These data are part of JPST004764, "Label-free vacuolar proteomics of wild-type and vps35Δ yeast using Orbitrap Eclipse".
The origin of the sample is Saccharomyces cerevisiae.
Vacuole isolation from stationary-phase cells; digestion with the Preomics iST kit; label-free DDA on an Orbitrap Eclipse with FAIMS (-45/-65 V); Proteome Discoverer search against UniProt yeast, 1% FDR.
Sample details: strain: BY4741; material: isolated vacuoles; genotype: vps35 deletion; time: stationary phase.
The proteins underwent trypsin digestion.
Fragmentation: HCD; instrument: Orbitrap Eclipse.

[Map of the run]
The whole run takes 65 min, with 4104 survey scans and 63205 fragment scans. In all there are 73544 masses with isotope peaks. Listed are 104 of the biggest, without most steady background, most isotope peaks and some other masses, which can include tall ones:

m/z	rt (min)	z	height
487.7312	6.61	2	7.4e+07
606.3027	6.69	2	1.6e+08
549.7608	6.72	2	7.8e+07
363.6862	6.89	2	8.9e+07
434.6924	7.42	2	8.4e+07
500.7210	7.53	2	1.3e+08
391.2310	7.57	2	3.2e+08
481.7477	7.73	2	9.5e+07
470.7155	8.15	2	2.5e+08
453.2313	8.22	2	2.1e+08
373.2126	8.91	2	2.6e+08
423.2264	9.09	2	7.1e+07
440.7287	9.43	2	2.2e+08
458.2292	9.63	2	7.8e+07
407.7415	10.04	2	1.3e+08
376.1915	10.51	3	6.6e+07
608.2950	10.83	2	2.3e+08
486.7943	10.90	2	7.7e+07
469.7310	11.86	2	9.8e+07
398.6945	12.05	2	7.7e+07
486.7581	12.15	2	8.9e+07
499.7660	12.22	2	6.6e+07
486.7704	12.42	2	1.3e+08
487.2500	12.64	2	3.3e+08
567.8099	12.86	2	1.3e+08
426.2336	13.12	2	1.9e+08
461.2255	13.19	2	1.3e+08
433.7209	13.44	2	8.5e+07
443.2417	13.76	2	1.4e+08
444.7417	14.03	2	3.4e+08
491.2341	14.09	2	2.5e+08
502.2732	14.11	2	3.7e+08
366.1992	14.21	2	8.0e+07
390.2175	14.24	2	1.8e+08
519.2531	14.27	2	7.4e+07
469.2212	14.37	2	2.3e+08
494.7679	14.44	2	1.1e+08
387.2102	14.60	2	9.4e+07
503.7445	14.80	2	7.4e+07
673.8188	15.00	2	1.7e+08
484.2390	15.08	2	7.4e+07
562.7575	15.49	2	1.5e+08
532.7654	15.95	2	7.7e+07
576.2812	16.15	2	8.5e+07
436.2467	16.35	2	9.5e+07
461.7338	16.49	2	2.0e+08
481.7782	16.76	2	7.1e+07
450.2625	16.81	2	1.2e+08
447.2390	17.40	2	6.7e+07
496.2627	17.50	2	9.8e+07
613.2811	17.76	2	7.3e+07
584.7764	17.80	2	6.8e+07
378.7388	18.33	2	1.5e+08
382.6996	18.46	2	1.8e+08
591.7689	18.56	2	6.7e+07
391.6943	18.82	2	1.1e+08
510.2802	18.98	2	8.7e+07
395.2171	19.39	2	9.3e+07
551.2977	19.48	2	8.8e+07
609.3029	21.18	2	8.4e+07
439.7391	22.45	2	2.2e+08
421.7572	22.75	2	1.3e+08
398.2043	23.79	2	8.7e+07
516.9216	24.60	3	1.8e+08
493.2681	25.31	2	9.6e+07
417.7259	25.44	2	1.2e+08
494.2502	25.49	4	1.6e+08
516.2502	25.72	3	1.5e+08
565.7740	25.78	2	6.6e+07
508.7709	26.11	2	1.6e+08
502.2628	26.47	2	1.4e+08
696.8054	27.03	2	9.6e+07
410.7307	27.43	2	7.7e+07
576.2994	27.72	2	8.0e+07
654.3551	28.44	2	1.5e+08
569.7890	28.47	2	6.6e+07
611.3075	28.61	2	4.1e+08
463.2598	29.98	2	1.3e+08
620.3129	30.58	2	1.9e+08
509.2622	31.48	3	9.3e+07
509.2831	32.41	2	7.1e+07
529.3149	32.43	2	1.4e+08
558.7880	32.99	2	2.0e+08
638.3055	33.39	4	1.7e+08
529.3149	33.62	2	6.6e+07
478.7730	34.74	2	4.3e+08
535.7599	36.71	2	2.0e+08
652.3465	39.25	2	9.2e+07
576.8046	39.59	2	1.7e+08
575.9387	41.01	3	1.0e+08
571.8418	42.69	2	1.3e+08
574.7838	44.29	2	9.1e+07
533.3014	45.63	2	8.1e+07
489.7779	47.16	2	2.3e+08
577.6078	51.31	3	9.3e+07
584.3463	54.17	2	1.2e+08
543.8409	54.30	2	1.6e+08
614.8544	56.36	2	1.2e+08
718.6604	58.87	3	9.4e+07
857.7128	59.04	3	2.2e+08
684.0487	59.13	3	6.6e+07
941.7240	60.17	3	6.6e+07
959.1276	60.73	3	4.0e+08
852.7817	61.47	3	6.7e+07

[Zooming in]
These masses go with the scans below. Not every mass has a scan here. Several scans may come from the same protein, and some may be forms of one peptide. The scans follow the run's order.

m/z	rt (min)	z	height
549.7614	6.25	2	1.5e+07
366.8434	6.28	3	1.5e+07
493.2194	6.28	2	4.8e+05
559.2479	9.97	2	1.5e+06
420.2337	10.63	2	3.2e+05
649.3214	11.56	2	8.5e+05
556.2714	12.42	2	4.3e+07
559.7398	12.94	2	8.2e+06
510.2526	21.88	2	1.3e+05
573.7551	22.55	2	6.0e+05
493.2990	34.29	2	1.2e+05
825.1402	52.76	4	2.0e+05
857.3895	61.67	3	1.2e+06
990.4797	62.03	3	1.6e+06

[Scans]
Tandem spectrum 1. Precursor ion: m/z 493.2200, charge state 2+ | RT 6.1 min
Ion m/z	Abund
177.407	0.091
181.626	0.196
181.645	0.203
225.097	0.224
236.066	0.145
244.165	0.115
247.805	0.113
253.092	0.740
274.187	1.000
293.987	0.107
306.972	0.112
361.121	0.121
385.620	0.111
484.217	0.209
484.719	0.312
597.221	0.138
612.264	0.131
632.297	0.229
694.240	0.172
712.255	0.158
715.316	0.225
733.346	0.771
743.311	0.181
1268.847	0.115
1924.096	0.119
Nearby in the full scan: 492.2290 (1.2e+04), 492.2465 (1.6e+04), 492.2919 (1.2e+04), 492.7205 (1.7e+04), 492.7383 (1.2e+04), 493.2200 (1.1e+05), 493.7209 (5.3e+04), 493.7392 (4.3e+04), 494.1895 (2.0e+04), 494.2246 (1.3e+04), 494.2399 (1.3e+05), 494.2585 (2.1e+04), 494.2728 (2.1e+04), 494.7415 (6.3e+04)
Sequences that fit:
  DHTENDVR	almost certain
From: Protein disulfide-isomerase (PDI1, P17967)
Fragment matches: y2 at 274.187 | y6 at 733.346 | b2 at 253.092 | y5 at 632.297 | a2 at 225.097 | precursor-H2O(2+) at 484.217 | b6-H2O at 694.240 | b6 at 712.255 | b5 at 597.221

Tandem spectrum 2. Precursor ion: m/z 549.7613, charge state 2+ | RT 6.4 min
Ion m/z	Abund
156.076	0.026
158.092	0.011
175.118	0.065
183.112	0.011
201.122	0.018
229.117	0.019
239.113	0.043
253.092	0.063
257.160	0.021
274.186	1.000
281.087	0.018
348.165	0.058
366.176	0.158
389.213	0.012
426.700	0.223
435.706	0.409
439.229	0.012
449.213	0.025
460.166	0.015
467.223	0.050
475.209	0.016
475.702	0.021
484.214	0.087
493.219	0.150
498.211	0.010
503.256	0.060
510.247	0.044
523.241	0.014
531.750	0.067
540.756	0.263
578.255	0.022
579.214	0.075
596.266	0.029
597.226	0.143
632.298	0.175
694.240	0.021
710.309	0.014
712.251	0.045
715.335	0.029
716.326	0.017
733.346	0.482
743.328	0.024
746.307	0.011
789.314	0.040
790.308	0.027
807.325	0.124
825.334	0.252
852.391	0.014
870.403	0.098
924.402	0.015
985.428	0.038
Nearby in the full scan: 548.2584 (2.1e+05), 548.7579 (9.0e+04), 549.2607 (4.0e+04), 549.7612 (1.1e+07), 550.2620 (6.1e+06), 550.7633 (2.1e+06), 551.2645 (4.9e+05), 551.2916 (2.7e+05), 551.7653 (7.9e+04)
Relative to scan 1, the neutral mass is about 113.08 Da heavier. The two peak together, so the shorter may have broken off the longer in the ion source. Recurring here: scan 1's y2, y5 and y6. Moved by the same mass: that scan's b2 to 366.176 (b3 here), b5 to 710.309 (b6 here), b6 to 825.334 (b7 here).
Sequences that fit:
  LDHTENDVR	almost certain
From: Protein disulfide-isomerase (PDI1, P17967)
Fragment matches: y2 at 274.186 | y6 at 733.346 | y7(2+) at 435.706 | precursor-H2O(2+) at 540.756 | b7 at 825.334 | y7-H2O(2+) at 426.700 | y5 at 632.298 | b3 at 366.176 | y8(2+) at 493.219 | b7-H2O at 807.325 | y7 at 870.403 | y8-H2O(2+) at 484.214 | y1 at 175.118 | int DH at 253.092 | y4 at 503.256 | b3-H2O at 348.165 | b4 at 467.223 | int HT at 239.113 | y8 at 985.428 | y6-H2O at 715.335 | b5 at 596.266 | b4-H2O at 449.213 | b5-H2O at 578.255 | y2-NH3 at 257.160 | b2 at 229.117 | a2 at 201.122 | int TEND at 460.166 | b8 at 924.402 | y7-H2O at 852.391 | b6 at 710.309 | y3 at 389.213 | a4 at 439.229 | y1-NH3 at 158.092

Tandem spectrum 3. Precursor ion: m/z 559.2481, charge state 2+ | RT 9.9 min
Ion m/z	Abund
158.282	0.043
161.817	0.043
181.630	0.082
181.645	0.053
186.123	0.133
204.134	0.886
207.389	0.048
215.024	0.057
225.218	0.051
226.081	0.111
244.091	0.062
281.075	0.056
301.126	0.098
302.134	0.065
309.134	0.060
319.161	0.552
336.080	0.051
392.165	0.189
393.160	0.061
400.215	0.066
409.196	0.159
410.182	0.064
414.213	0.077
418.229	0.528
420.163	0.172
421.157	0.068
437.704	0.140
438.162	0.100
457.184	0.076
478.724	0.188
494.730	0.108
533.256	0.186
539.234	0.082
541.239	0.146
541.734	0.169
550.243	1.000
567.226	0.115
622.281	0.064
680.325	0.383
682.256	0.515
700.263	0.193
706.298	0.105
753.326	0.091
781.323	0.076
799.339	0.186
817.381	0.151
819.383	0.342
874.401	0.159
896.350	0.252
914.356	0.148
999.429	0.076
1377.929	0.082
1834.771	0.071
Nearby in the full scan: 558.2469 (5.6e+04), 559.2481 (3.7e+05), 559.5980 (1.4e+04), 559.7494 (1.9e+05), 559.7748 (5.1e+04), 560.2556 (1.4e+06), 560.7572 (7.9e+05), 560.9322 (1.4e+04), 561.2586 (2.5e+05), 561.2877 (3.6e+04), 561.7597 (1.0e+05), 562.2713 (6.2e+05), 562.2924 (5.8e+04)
Sequences that fit:
  ENGHFDVDGK	almost certain
From: Protein disulfide-isomerase (PDI1, P17967)
Fragment matches: precursor-H2O(2+) at 550.243 | y2 at 204.134 | y3 at 319.161 | y4 at 418.229 | b6-H2O at 682.256 | y6 at 680.325 | b8-H2O at 896.350 | b6 at 700.263 | b7 at 799.339 | y5 at 533.256 | b4-H2O at 420.163 | y7(2+) at 409.196 | y8 at 874.401 | y7 at 817.381 | b8 at 914.356 | y8(2+) at 437.704 | y2-H2O at 186.123 | b5-H2O at 567.226 | b2-H2O at 226.081 | y9(2+) at 494.730 | int GHFD at 457.184 | b7-H2O at 781.323 | y4-H2O at 400.215 | y3-NH3 at 302.134 | b2 at 244.091

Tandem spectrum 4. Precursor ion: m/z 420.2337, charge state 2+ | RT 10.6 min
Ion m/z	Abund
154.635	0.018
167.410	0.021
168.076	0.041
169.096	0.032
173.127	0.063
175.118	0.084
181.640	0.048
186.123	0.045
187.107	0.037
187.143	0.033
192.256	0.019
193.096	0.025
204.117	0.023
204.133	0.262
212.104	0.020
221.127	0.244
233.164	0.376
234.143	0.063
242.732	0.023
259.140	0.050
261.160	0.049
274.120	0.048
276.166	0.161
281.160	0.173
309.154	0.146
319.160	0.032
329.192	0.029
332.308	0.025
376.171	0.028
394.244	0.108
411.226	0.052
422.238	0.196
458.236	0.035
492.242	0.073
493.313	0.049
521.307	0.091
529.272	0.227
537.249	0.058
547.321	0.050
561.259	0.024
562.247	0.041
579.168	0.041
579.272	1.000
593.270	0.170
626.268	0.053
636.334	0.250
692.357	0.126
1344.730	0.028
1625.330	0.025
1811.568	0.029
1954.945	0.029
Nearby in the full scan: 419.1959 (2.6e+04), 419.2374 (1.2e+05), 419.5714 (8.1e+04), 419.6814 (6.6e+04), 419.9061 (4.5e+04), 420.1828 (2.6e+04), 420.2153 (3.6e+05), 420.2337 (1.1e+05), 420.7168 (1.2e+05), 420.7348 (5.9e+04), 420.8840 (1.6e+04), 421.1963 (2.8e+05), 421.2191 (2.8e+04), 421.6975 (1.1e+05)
Sequences that fit: no peptide assigned

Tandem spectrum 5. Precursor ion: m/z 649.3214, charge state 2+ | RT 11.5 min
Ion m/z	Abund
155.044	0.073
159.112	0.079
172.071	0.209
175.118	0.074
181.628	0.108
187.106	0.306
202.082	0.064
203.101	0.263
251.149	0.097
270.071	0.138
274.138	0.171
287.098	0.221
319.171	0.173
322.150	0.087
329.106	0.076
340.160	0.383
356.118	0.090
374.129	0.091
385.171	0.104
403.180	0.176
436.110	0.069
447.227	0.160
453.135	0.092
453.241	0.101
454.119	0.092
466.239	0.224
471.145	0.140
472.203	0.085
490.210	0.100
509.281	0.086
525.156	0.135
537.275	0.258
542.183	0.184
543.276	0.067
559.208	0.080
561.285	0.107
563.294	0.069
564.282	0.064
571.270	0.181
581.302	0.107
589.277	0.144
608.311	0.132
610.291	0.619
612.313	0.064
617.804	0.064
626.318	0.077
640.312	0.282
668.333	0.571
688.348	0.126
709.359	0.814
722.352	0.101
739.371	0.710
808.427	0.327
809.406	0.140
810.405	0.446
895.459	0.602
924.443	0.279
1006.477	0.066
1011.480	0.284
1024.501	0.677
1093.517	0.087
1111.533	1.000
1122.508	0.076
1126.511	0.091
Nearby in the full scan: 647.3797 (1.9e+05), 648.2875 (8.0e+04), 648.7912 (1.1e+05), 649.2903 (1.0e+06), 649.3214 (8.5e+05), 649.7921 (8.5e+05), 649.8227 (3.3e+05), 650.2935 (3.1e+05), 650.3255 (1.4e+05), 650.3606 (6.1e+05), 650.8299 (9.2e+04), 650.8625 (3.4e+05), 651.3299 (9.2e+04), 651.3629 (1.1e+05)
Sequences that fit:
  K[Carboxymethyl]SESVVYQGSR	more likely than not
From: Protein disulfide-isomerase (PDI1, P17967), if the peptide is right
Fragment matches: y10 at 1111.533 | y6 at 709.359 | y9 at 1024.501 | y5 at 610.291 | y8 at 895.459 | y7 at 808.427 | int SV at 187.106 | precursor-H2O(2+) at 640.312 | b5-H2O at 571.270 | b3 at 403.180 | y3 at 319.171 | b2 at 274.138 | y4 at 447.227 | b5 at 589.277 | b6 at 688.348 | a5 at 561.285 | b3-H2O at 385.171 | b4 at 490.210 | y10-H2O at 1093.517 | b4-H2O at 472.203 | a1 at 159.112 | y1 at 175.118

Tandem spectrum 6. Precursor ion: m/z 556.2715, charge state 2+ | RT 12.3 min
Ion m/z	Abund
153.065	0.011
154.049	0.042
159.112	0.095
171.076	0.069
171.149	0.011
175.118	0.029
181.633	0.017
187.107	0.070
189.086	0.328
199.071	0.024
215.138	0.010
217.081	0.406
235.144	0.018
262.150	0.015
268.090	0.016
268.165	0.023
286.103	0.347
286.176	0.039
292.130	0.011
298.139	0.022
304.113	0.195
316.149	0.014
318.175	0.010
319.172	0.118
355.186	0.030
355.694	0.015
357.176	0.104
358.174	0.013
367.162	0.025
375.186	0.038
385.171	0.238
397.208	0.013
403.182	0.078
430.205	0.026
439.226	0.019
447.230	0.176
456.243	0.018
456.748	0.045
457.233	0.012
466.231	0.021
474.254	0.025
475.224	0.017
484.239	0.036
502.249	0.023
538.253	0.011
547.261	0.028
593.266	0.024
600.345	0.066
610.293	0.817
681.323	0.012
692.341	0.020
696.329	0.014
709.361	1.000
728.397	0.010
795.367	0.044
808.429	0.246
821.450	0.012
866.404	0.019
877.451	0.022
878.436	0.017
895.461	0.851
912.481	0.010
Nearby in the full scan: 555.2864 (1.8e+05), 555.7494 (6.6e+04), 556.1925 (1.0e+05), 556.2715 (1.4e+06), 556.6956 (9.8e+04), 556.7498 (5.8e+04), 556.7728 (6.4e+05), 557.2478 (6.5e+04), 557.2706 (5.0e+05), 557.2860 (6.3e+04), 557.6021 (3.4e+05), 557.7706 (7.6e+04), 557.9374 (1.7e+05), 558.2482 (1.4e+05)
Sequences that fit:
  SESVVYQGSR	almost certain
From: Protein disulfide-isomerase (PDI1, P17967)
Fragment matches: y6 at 709.361 | y8 at 895.461 | y5 at 610.293 | b2 at 217.081 | b3-H2O at 286.103 | a2 at 189.086 | y7 at 808.429 | b4-H2O at 385.171 | b3 at 304.113 | y4 at 447.230 | y3 at 319.172 | int SV-CO at 159.112 | b4 at 403.182 | int SV at 187.107 | int SVV at 286.176 | a4 at 375.186 | b5-H2O at 484.239 | y6(2+) at 355.186 | y1 at 175.118 | precursor-H2O(2+) at 547.261 | y4-NH3 at 430.205 | a5 at 474.254 | b2-H2O at 199.071 | y5-NH3 at 593.266 | int SVV-H2O at 268.165 | b5 at 502.249 | y8-H2O at 877.451 | int ESV-H2O at 298.139 | y6-NH3 at 692.341 | y8-H2O(2+) at 439.226 | y8-NH3 at 878.436 | y2 at 262.150 | int ESV at 316.149 | int YQ at 292.130

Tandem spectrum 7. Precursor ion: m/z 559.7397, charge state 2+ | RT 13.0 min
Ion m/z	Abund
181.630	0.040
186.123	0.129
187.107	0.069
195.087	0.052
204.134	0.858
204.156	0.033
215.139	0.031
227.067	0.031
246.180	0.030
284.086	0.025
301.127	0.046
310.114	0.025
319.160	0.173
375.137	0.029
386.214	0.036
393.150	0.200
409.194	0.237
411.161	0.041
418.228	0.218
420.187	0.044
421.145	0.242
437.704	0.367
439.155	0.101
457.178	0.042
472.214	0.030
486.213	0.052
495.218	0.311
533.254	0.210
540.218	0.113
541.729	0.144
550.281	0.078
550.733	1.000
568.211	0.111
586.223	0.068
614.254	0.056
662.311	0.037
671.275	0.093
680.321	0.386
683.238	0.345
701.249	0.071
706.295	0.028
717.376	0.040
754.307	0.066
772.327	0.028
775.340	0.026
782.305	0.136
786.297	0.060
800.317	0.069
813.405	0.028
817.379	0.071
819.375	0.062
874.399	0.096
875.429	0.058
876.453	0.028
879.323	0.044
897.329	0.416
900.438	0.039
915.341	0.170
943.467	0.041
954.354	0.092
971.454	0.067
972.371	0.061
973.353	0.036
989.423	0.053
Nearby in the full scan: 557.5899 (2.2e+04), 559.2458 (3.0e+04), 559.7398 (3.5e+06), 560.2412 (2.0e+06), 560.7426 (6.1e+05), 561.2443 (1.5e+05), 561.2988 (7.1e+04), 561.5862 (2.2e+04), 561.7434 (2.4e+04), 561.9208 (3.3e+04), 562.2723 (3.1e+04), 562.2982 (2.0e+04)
Against scan 3, the neutral mass is about 0.98 Da heavier. The peaks in common include that scan's y3, y4, y5, y6, y7, y7(2+), y8 and y8(2+). Moved by the same mass, divided by the ion's charge: scan 3's b6 to 701.249, b7 to 800.317, b8 to 915.341, y9(2+) to 495.218.
Sequences that fit:
  EN[Deamidated]GHFDVDGK	almost certain
From: Protein disulfide-isomerase (PDI1, P17967)
Fragment matches: precursor-H2O(2+) at 550.733 | y2 at 204.134 | b8-H2O at 897.329 | y6 at 680.321 | y8(2+) at 437.704 | b6-H2O at 683.238 | y9(2+) at 495.218 | b4-H2O at 421.145 | y7(2+) at 409.194 | y4 at 418.228 | y5 at 533.254 | y3 at 319.160 | b8 at 915.341 | b7-H2O at 782.305 | y2-H2O at 186.123 | b5-H2O at 568.211 | b4 at 439.155 | y8 at 874.399 | b9-H2O at 954.354 | y7 at 817.379 | b6 at 701.249 | y2-NH3 at 187.107 | b7 at 800.317 | b5 at 586.223 | b9 at 972.371 | y9 at 989.423 | y9-H2O(2+) at 486.213 | int GH at 195.087 | int N[Deamidated]GHF at 457.178 | a4 at 411.161 | y6-H2O at 662.311 | b2-H2O at 227.067 | a7 at 772.327 | int N[Deamidated]GH at 310.114 | b3-H2O at 284.086

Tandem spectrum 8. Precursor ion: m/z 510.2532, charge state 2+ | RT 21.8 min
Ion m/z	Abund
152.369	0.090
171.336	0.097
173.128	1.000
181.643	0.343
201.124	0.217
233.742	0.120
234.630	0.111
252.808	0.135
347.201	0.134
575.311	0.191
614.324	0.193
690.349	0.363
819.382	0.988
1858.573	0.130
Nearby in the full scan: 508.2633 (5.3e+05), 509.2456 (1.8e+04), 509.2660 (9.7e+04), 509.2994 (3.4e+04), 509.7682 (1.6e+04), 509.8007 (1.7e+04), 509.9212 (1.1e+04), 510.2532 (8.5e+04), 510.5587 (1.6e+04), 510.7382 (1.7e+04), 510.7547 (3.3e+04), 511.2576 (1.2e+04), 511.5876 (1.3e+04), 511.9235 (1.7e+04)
Sequences that fit:
  SIEDLDATR	almost certain
From: RNA-binding protein SRO9 (SRO9, P25567)
Fragment matches: a2 at 173.128 | y7 at 819.382 | y6 at 690.349 | b2 at 201.124 | y5 at 575.311 | y3 at 347.201

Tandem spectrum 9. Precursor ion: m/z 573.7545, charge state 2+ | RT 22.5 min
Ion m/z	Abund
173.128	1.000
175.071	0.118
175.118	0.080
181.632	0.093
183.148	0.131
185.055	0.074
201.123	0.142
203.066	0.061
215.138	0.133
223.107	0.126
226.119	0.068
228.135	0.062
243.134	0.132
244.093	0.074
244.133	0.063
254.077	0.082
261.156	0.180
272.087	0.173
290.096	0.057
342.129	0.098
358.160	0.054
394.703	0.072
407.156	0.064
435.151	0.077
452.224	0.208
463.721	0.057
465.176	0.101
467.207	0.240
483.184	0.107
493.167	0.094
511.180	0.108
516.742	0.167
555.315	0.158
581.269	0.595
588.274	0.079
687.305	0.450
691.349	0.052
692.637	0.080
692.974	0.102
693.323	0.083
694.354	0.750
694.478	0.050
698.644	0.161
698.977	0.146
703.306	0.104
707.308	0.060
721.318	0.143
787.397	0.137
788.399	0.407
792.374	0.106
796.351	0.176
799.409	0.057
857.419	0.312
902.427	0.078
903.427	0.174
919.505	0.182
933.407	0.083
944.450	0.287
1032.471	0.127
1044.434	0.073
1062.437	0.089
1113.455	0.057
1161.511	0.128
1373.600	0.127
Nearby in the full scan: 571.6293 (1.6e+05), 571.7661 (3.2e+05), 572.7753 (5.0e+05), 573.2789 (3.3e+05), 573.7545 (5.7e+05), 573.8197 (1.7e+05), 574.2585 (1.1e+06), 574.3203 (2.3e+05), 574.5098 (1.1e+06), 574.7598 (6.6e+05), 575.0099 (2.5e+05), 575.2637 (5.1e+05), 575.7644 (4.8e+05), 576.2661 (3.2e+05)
Sequences that fit:
  DSSYIEYNR	almost certain
From: GPI mannosyltransferase 3 (GPI10, P30777)
Fragment matches: y5 at 694.354 | y4 at 581.269 | y6 at 857.419 | y7 at 944.450 | y3 at 452.224 | b3-H2O at 272.087 | a2 at 175.071 | y1 at 175.118 | b4-H2O at 435.151 | b2-H2O at 185.055 | int EYN at 407.156 | b2 at 203.066 | y7-H2O(2+) at 463.721 | b3 at 290.096

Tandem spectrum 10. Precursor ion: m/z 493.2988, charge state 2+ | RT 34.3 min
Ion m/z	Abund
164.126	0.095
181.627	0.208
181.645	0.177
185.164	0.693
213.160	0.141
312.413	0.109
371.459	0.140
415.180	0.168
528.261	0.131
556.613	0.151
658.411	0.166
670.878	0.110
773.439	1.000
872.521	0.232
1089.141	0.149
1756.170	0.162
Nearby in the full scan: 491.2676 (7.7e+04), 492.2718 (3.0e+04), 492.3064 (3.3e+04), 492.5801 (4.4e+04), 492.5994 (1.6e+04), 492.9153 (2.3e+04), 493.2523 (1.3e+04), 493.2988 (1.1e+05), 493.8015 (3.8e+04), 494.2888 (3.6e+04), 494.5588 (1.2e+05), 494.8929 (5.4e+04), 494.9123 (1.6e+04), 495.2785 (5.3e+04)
Sequences that fit:
  LVDGELLVK	highly likely
From: Bud emergence protein 1 (BEM1, P29366)
Fragment matches: y7 at 773.439 | a2 at 185.164 | y8 at 872.521 | int DGEL at 415.180 | y6 at 658.411 | b2 at 213.160

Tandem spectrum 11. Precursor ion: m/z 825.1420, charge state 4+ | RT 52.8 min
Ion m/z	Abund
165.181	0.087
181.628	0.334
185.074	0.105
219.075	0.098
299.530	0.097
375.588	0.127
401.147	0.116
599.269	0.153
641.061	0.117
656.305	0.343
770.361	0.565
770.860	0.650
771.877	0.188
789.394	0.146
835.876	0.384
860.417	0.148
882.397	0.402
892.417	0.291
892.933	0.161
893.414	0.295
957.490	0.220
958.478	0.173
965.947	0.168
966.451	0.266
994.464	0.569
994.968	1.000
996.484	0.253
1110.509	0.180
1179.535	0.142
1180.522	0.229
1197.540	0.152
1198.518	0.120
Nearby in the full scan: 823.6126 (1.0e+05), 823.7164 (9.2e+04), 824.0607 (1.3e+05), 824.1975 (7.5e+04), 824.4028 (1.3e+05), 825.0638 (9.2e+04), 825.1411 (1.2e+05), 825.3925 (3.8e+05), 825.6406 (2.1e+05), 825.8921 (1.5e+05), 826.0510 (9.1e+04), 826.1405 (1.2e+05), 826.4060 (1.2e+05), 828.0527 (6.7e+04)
Sequences that fit:
  FLHEEPEIDSLGFIMPC[Carbamidomethyl]HSTPGQSYLHR	highly likely
From: GPI mannosyltransferase 3 (GPI10, P30777)
Fragment matches: y17(2+) iso1 at 994.968 | y13(2+) iso1 at 770.860 | y17(2+) at 994.464 | y13(2+) at 770.361 | b7 at 882.397 | y14(2+) at 835.876 | b5 at 656.305 | y15(2+) at 892.417 | y16(2+) iso1 at 966.451 | y8 at 957.490 | b9 at 1110.509 | y16(2+) at 965.947 | b10(2+) at 599.269 | b10 at 1197.540 | b10-H2O at 1179.535

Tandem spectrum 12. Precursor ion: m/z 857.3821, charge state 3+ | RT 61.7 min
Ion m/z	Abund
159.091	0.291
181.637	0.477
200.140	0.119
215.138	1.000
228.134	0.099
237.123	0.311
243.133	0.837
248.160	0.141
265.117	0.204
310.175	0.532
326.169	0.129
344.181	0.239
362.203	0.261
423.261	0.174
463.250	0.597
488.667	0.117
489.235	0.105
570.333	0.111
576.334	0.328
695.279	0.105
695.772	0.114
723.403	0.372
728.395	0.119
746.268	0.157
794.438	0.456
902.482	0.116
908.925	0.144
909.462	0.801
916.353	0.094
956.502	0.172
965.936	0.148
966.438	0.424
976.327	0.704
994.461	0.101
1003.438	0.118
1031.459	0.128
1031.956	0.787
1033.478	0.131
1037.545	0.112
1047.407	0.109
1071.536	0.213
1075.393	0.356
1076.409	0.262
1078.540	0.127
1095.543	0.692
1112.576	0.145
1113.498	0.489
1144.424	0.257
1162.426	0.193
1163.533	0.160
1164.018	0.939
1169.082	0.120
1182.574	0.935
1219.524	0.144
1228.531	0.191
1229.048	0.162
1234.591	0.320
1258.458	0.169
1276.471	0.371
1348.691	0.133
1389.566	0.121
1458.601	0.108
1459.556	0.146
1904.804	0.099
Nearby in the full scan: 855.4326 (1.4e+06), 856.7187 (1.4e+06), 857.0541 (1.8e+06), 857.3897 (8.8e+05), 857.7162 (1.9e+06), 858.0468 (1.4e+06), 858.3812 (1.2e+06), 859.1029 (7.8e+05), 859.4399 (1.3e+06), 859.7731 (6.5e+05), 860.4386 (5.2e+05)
Sequences that fit:
  LETYMDESDHLYDDISAFIYK with an M+2 precursor	highly likely
From: GPI mannosyltransferase 3 (GPI10, P30777)
Fragment matches: a2 at 215.138 | b2 at 243.133 | y17(2+) iso1 at 1031.956 | y2 at 310.175 | y16(2+) iso1 at 966.438 | y10 at 1234.591 | b3 at 344.181 | y9 at 1071.536 | y3 at 423.261 | y8 at 956.502 | y16(2+) at 965.936 | y20-NH3(2+) at 1219.524 | b3-H2O at 326.169 | y17(2+) at 1031.459 | y6 at 728.395 | y4 at 570.333 | b4-H2O at 489.235

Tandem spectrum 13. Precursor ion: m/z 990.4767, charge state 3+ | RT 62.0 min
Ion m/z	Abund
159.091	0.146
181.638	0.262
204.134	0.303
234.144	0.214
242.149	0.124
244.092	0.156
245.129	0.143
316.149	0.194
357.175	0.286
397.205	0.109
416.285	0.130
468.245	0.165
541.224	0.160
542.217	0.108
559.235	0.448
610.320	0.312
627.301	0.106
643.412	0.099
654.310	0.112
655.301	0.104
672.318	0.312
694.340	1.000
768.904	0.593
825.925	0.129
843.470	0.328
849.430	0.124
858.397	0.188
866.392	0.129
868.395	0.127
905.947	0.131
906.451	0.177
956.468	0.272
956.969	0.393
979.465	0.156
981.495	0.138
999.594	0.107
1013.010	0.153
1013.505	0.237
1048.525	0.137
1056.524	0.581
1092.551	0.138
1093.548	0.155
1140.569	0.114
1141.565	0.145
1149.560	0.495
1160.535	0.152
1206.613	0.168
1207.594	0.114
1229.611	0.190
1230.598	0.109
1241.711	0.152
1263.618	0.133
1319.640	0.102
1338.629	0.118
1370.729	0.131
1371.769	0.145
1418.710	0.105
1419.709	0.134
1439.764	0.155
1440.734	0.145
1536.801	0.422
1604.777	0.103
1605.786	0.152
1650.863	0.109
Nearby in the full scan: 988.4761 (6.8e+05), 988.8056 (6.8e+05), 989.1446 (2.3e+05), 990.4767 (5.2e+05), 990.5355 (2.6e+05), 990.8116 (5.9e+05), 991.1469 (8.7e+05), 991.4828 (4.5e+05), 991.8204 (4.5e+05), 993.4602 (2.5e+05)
Sequences that fit:
  SDIQDLWSITC[Carbamidomethyl]NPPLHLLGDPEAYSK	almost certain
From: GPI mannosyltransferase 3 (GPI10, P30777)
Fragment matches: y6 at 694.340 | y14(2+) at 768.904 | y19(2+) at 1056.524 | y20(2+) at 1149.560 | b5 at 559.235 | y14 at 1536.801 | y17(2+) iso1 at 956.969 | b6 at 672.318 | int DIQ at 357.175 | y17(2+) at 956.468 | y18(2+) iso1 at 1013.505 | y2 at 234.144 | b3 at 316.149 | y11 at 1229.611 | b7 at 858.397 | y16(2+) iso1 at 906.451 | y4 at 468.245 | b5-H2O at 541.224 | y9 at 979.465 | int QD at 244.092 | y13 at 1439.764 | y10 iso1 at 1093.548 | y18(2+) at 1013.010 | imm. W at 159.091 | y10 at 1092.551 | y22(2+) at 1263.618 | y16(2+) at 905.947 | y8 at 866.392 | y15(2+) at 825.925 | int IQ at 242.149 | y20-H2O(2+) at 1140.569 | b6-H2O at 654.310 | y15 at 1650.863 | y3 at 397.205

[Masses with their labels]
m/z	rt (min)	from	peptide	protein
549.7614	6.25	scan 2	LDHTENDVR	PDI1
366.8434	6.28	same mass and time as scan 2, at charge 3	LDHTENDVR	PDI1
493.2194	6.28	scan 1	DHTENDVR	PDI1
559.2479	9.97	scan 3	ENGHFDVDGK	PDI1
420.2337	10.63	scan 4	no label	-
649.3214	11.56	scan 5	K[Carboxymethyl]SESVVYQGSR (uncertain)	PDI1, if the peptide is right
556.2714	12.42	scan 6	SESVVYQGSR	PDI1
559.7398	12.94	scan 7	EN[Deamidated]GHFDVDGK	PDI1
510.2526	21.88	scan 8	SIEDLDATR	SRO9
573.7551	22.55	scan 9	DSSYIEYNR	GPI10
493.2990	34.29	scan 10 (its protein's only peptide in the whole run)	LVDGELLVK	BEM1 (rests on one peptide)
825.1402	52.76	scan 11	FLHEEPEIDSLGFIMPC[Carbamidomethyl]HSTPGQSYLHR	GPI10
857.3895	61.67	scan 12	LETYMDESDHLYDDISAFIYK with an M+2 precursor	GPI10
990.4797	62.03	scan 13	SDIQDLWSITC[Carbamidomethyl]NPPLHLLGDPEAYSK	GPI10

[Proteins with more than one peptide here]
- Scans 1, 2, 3, 6 and 7: 4 peptides of Protein disulfide-isomerase (PDI1, P17967). These scans cover residues 435-443, 462-471 and 482-491 of its 522 residues. Scan 5 may belong here too.
- Scans 9, 11, 12 and 13: 4 peptides of GPI mannosyltransferase 3 (GPI10, P30777). These scans cover residues 458-532 and 574-582 of its 616 residues.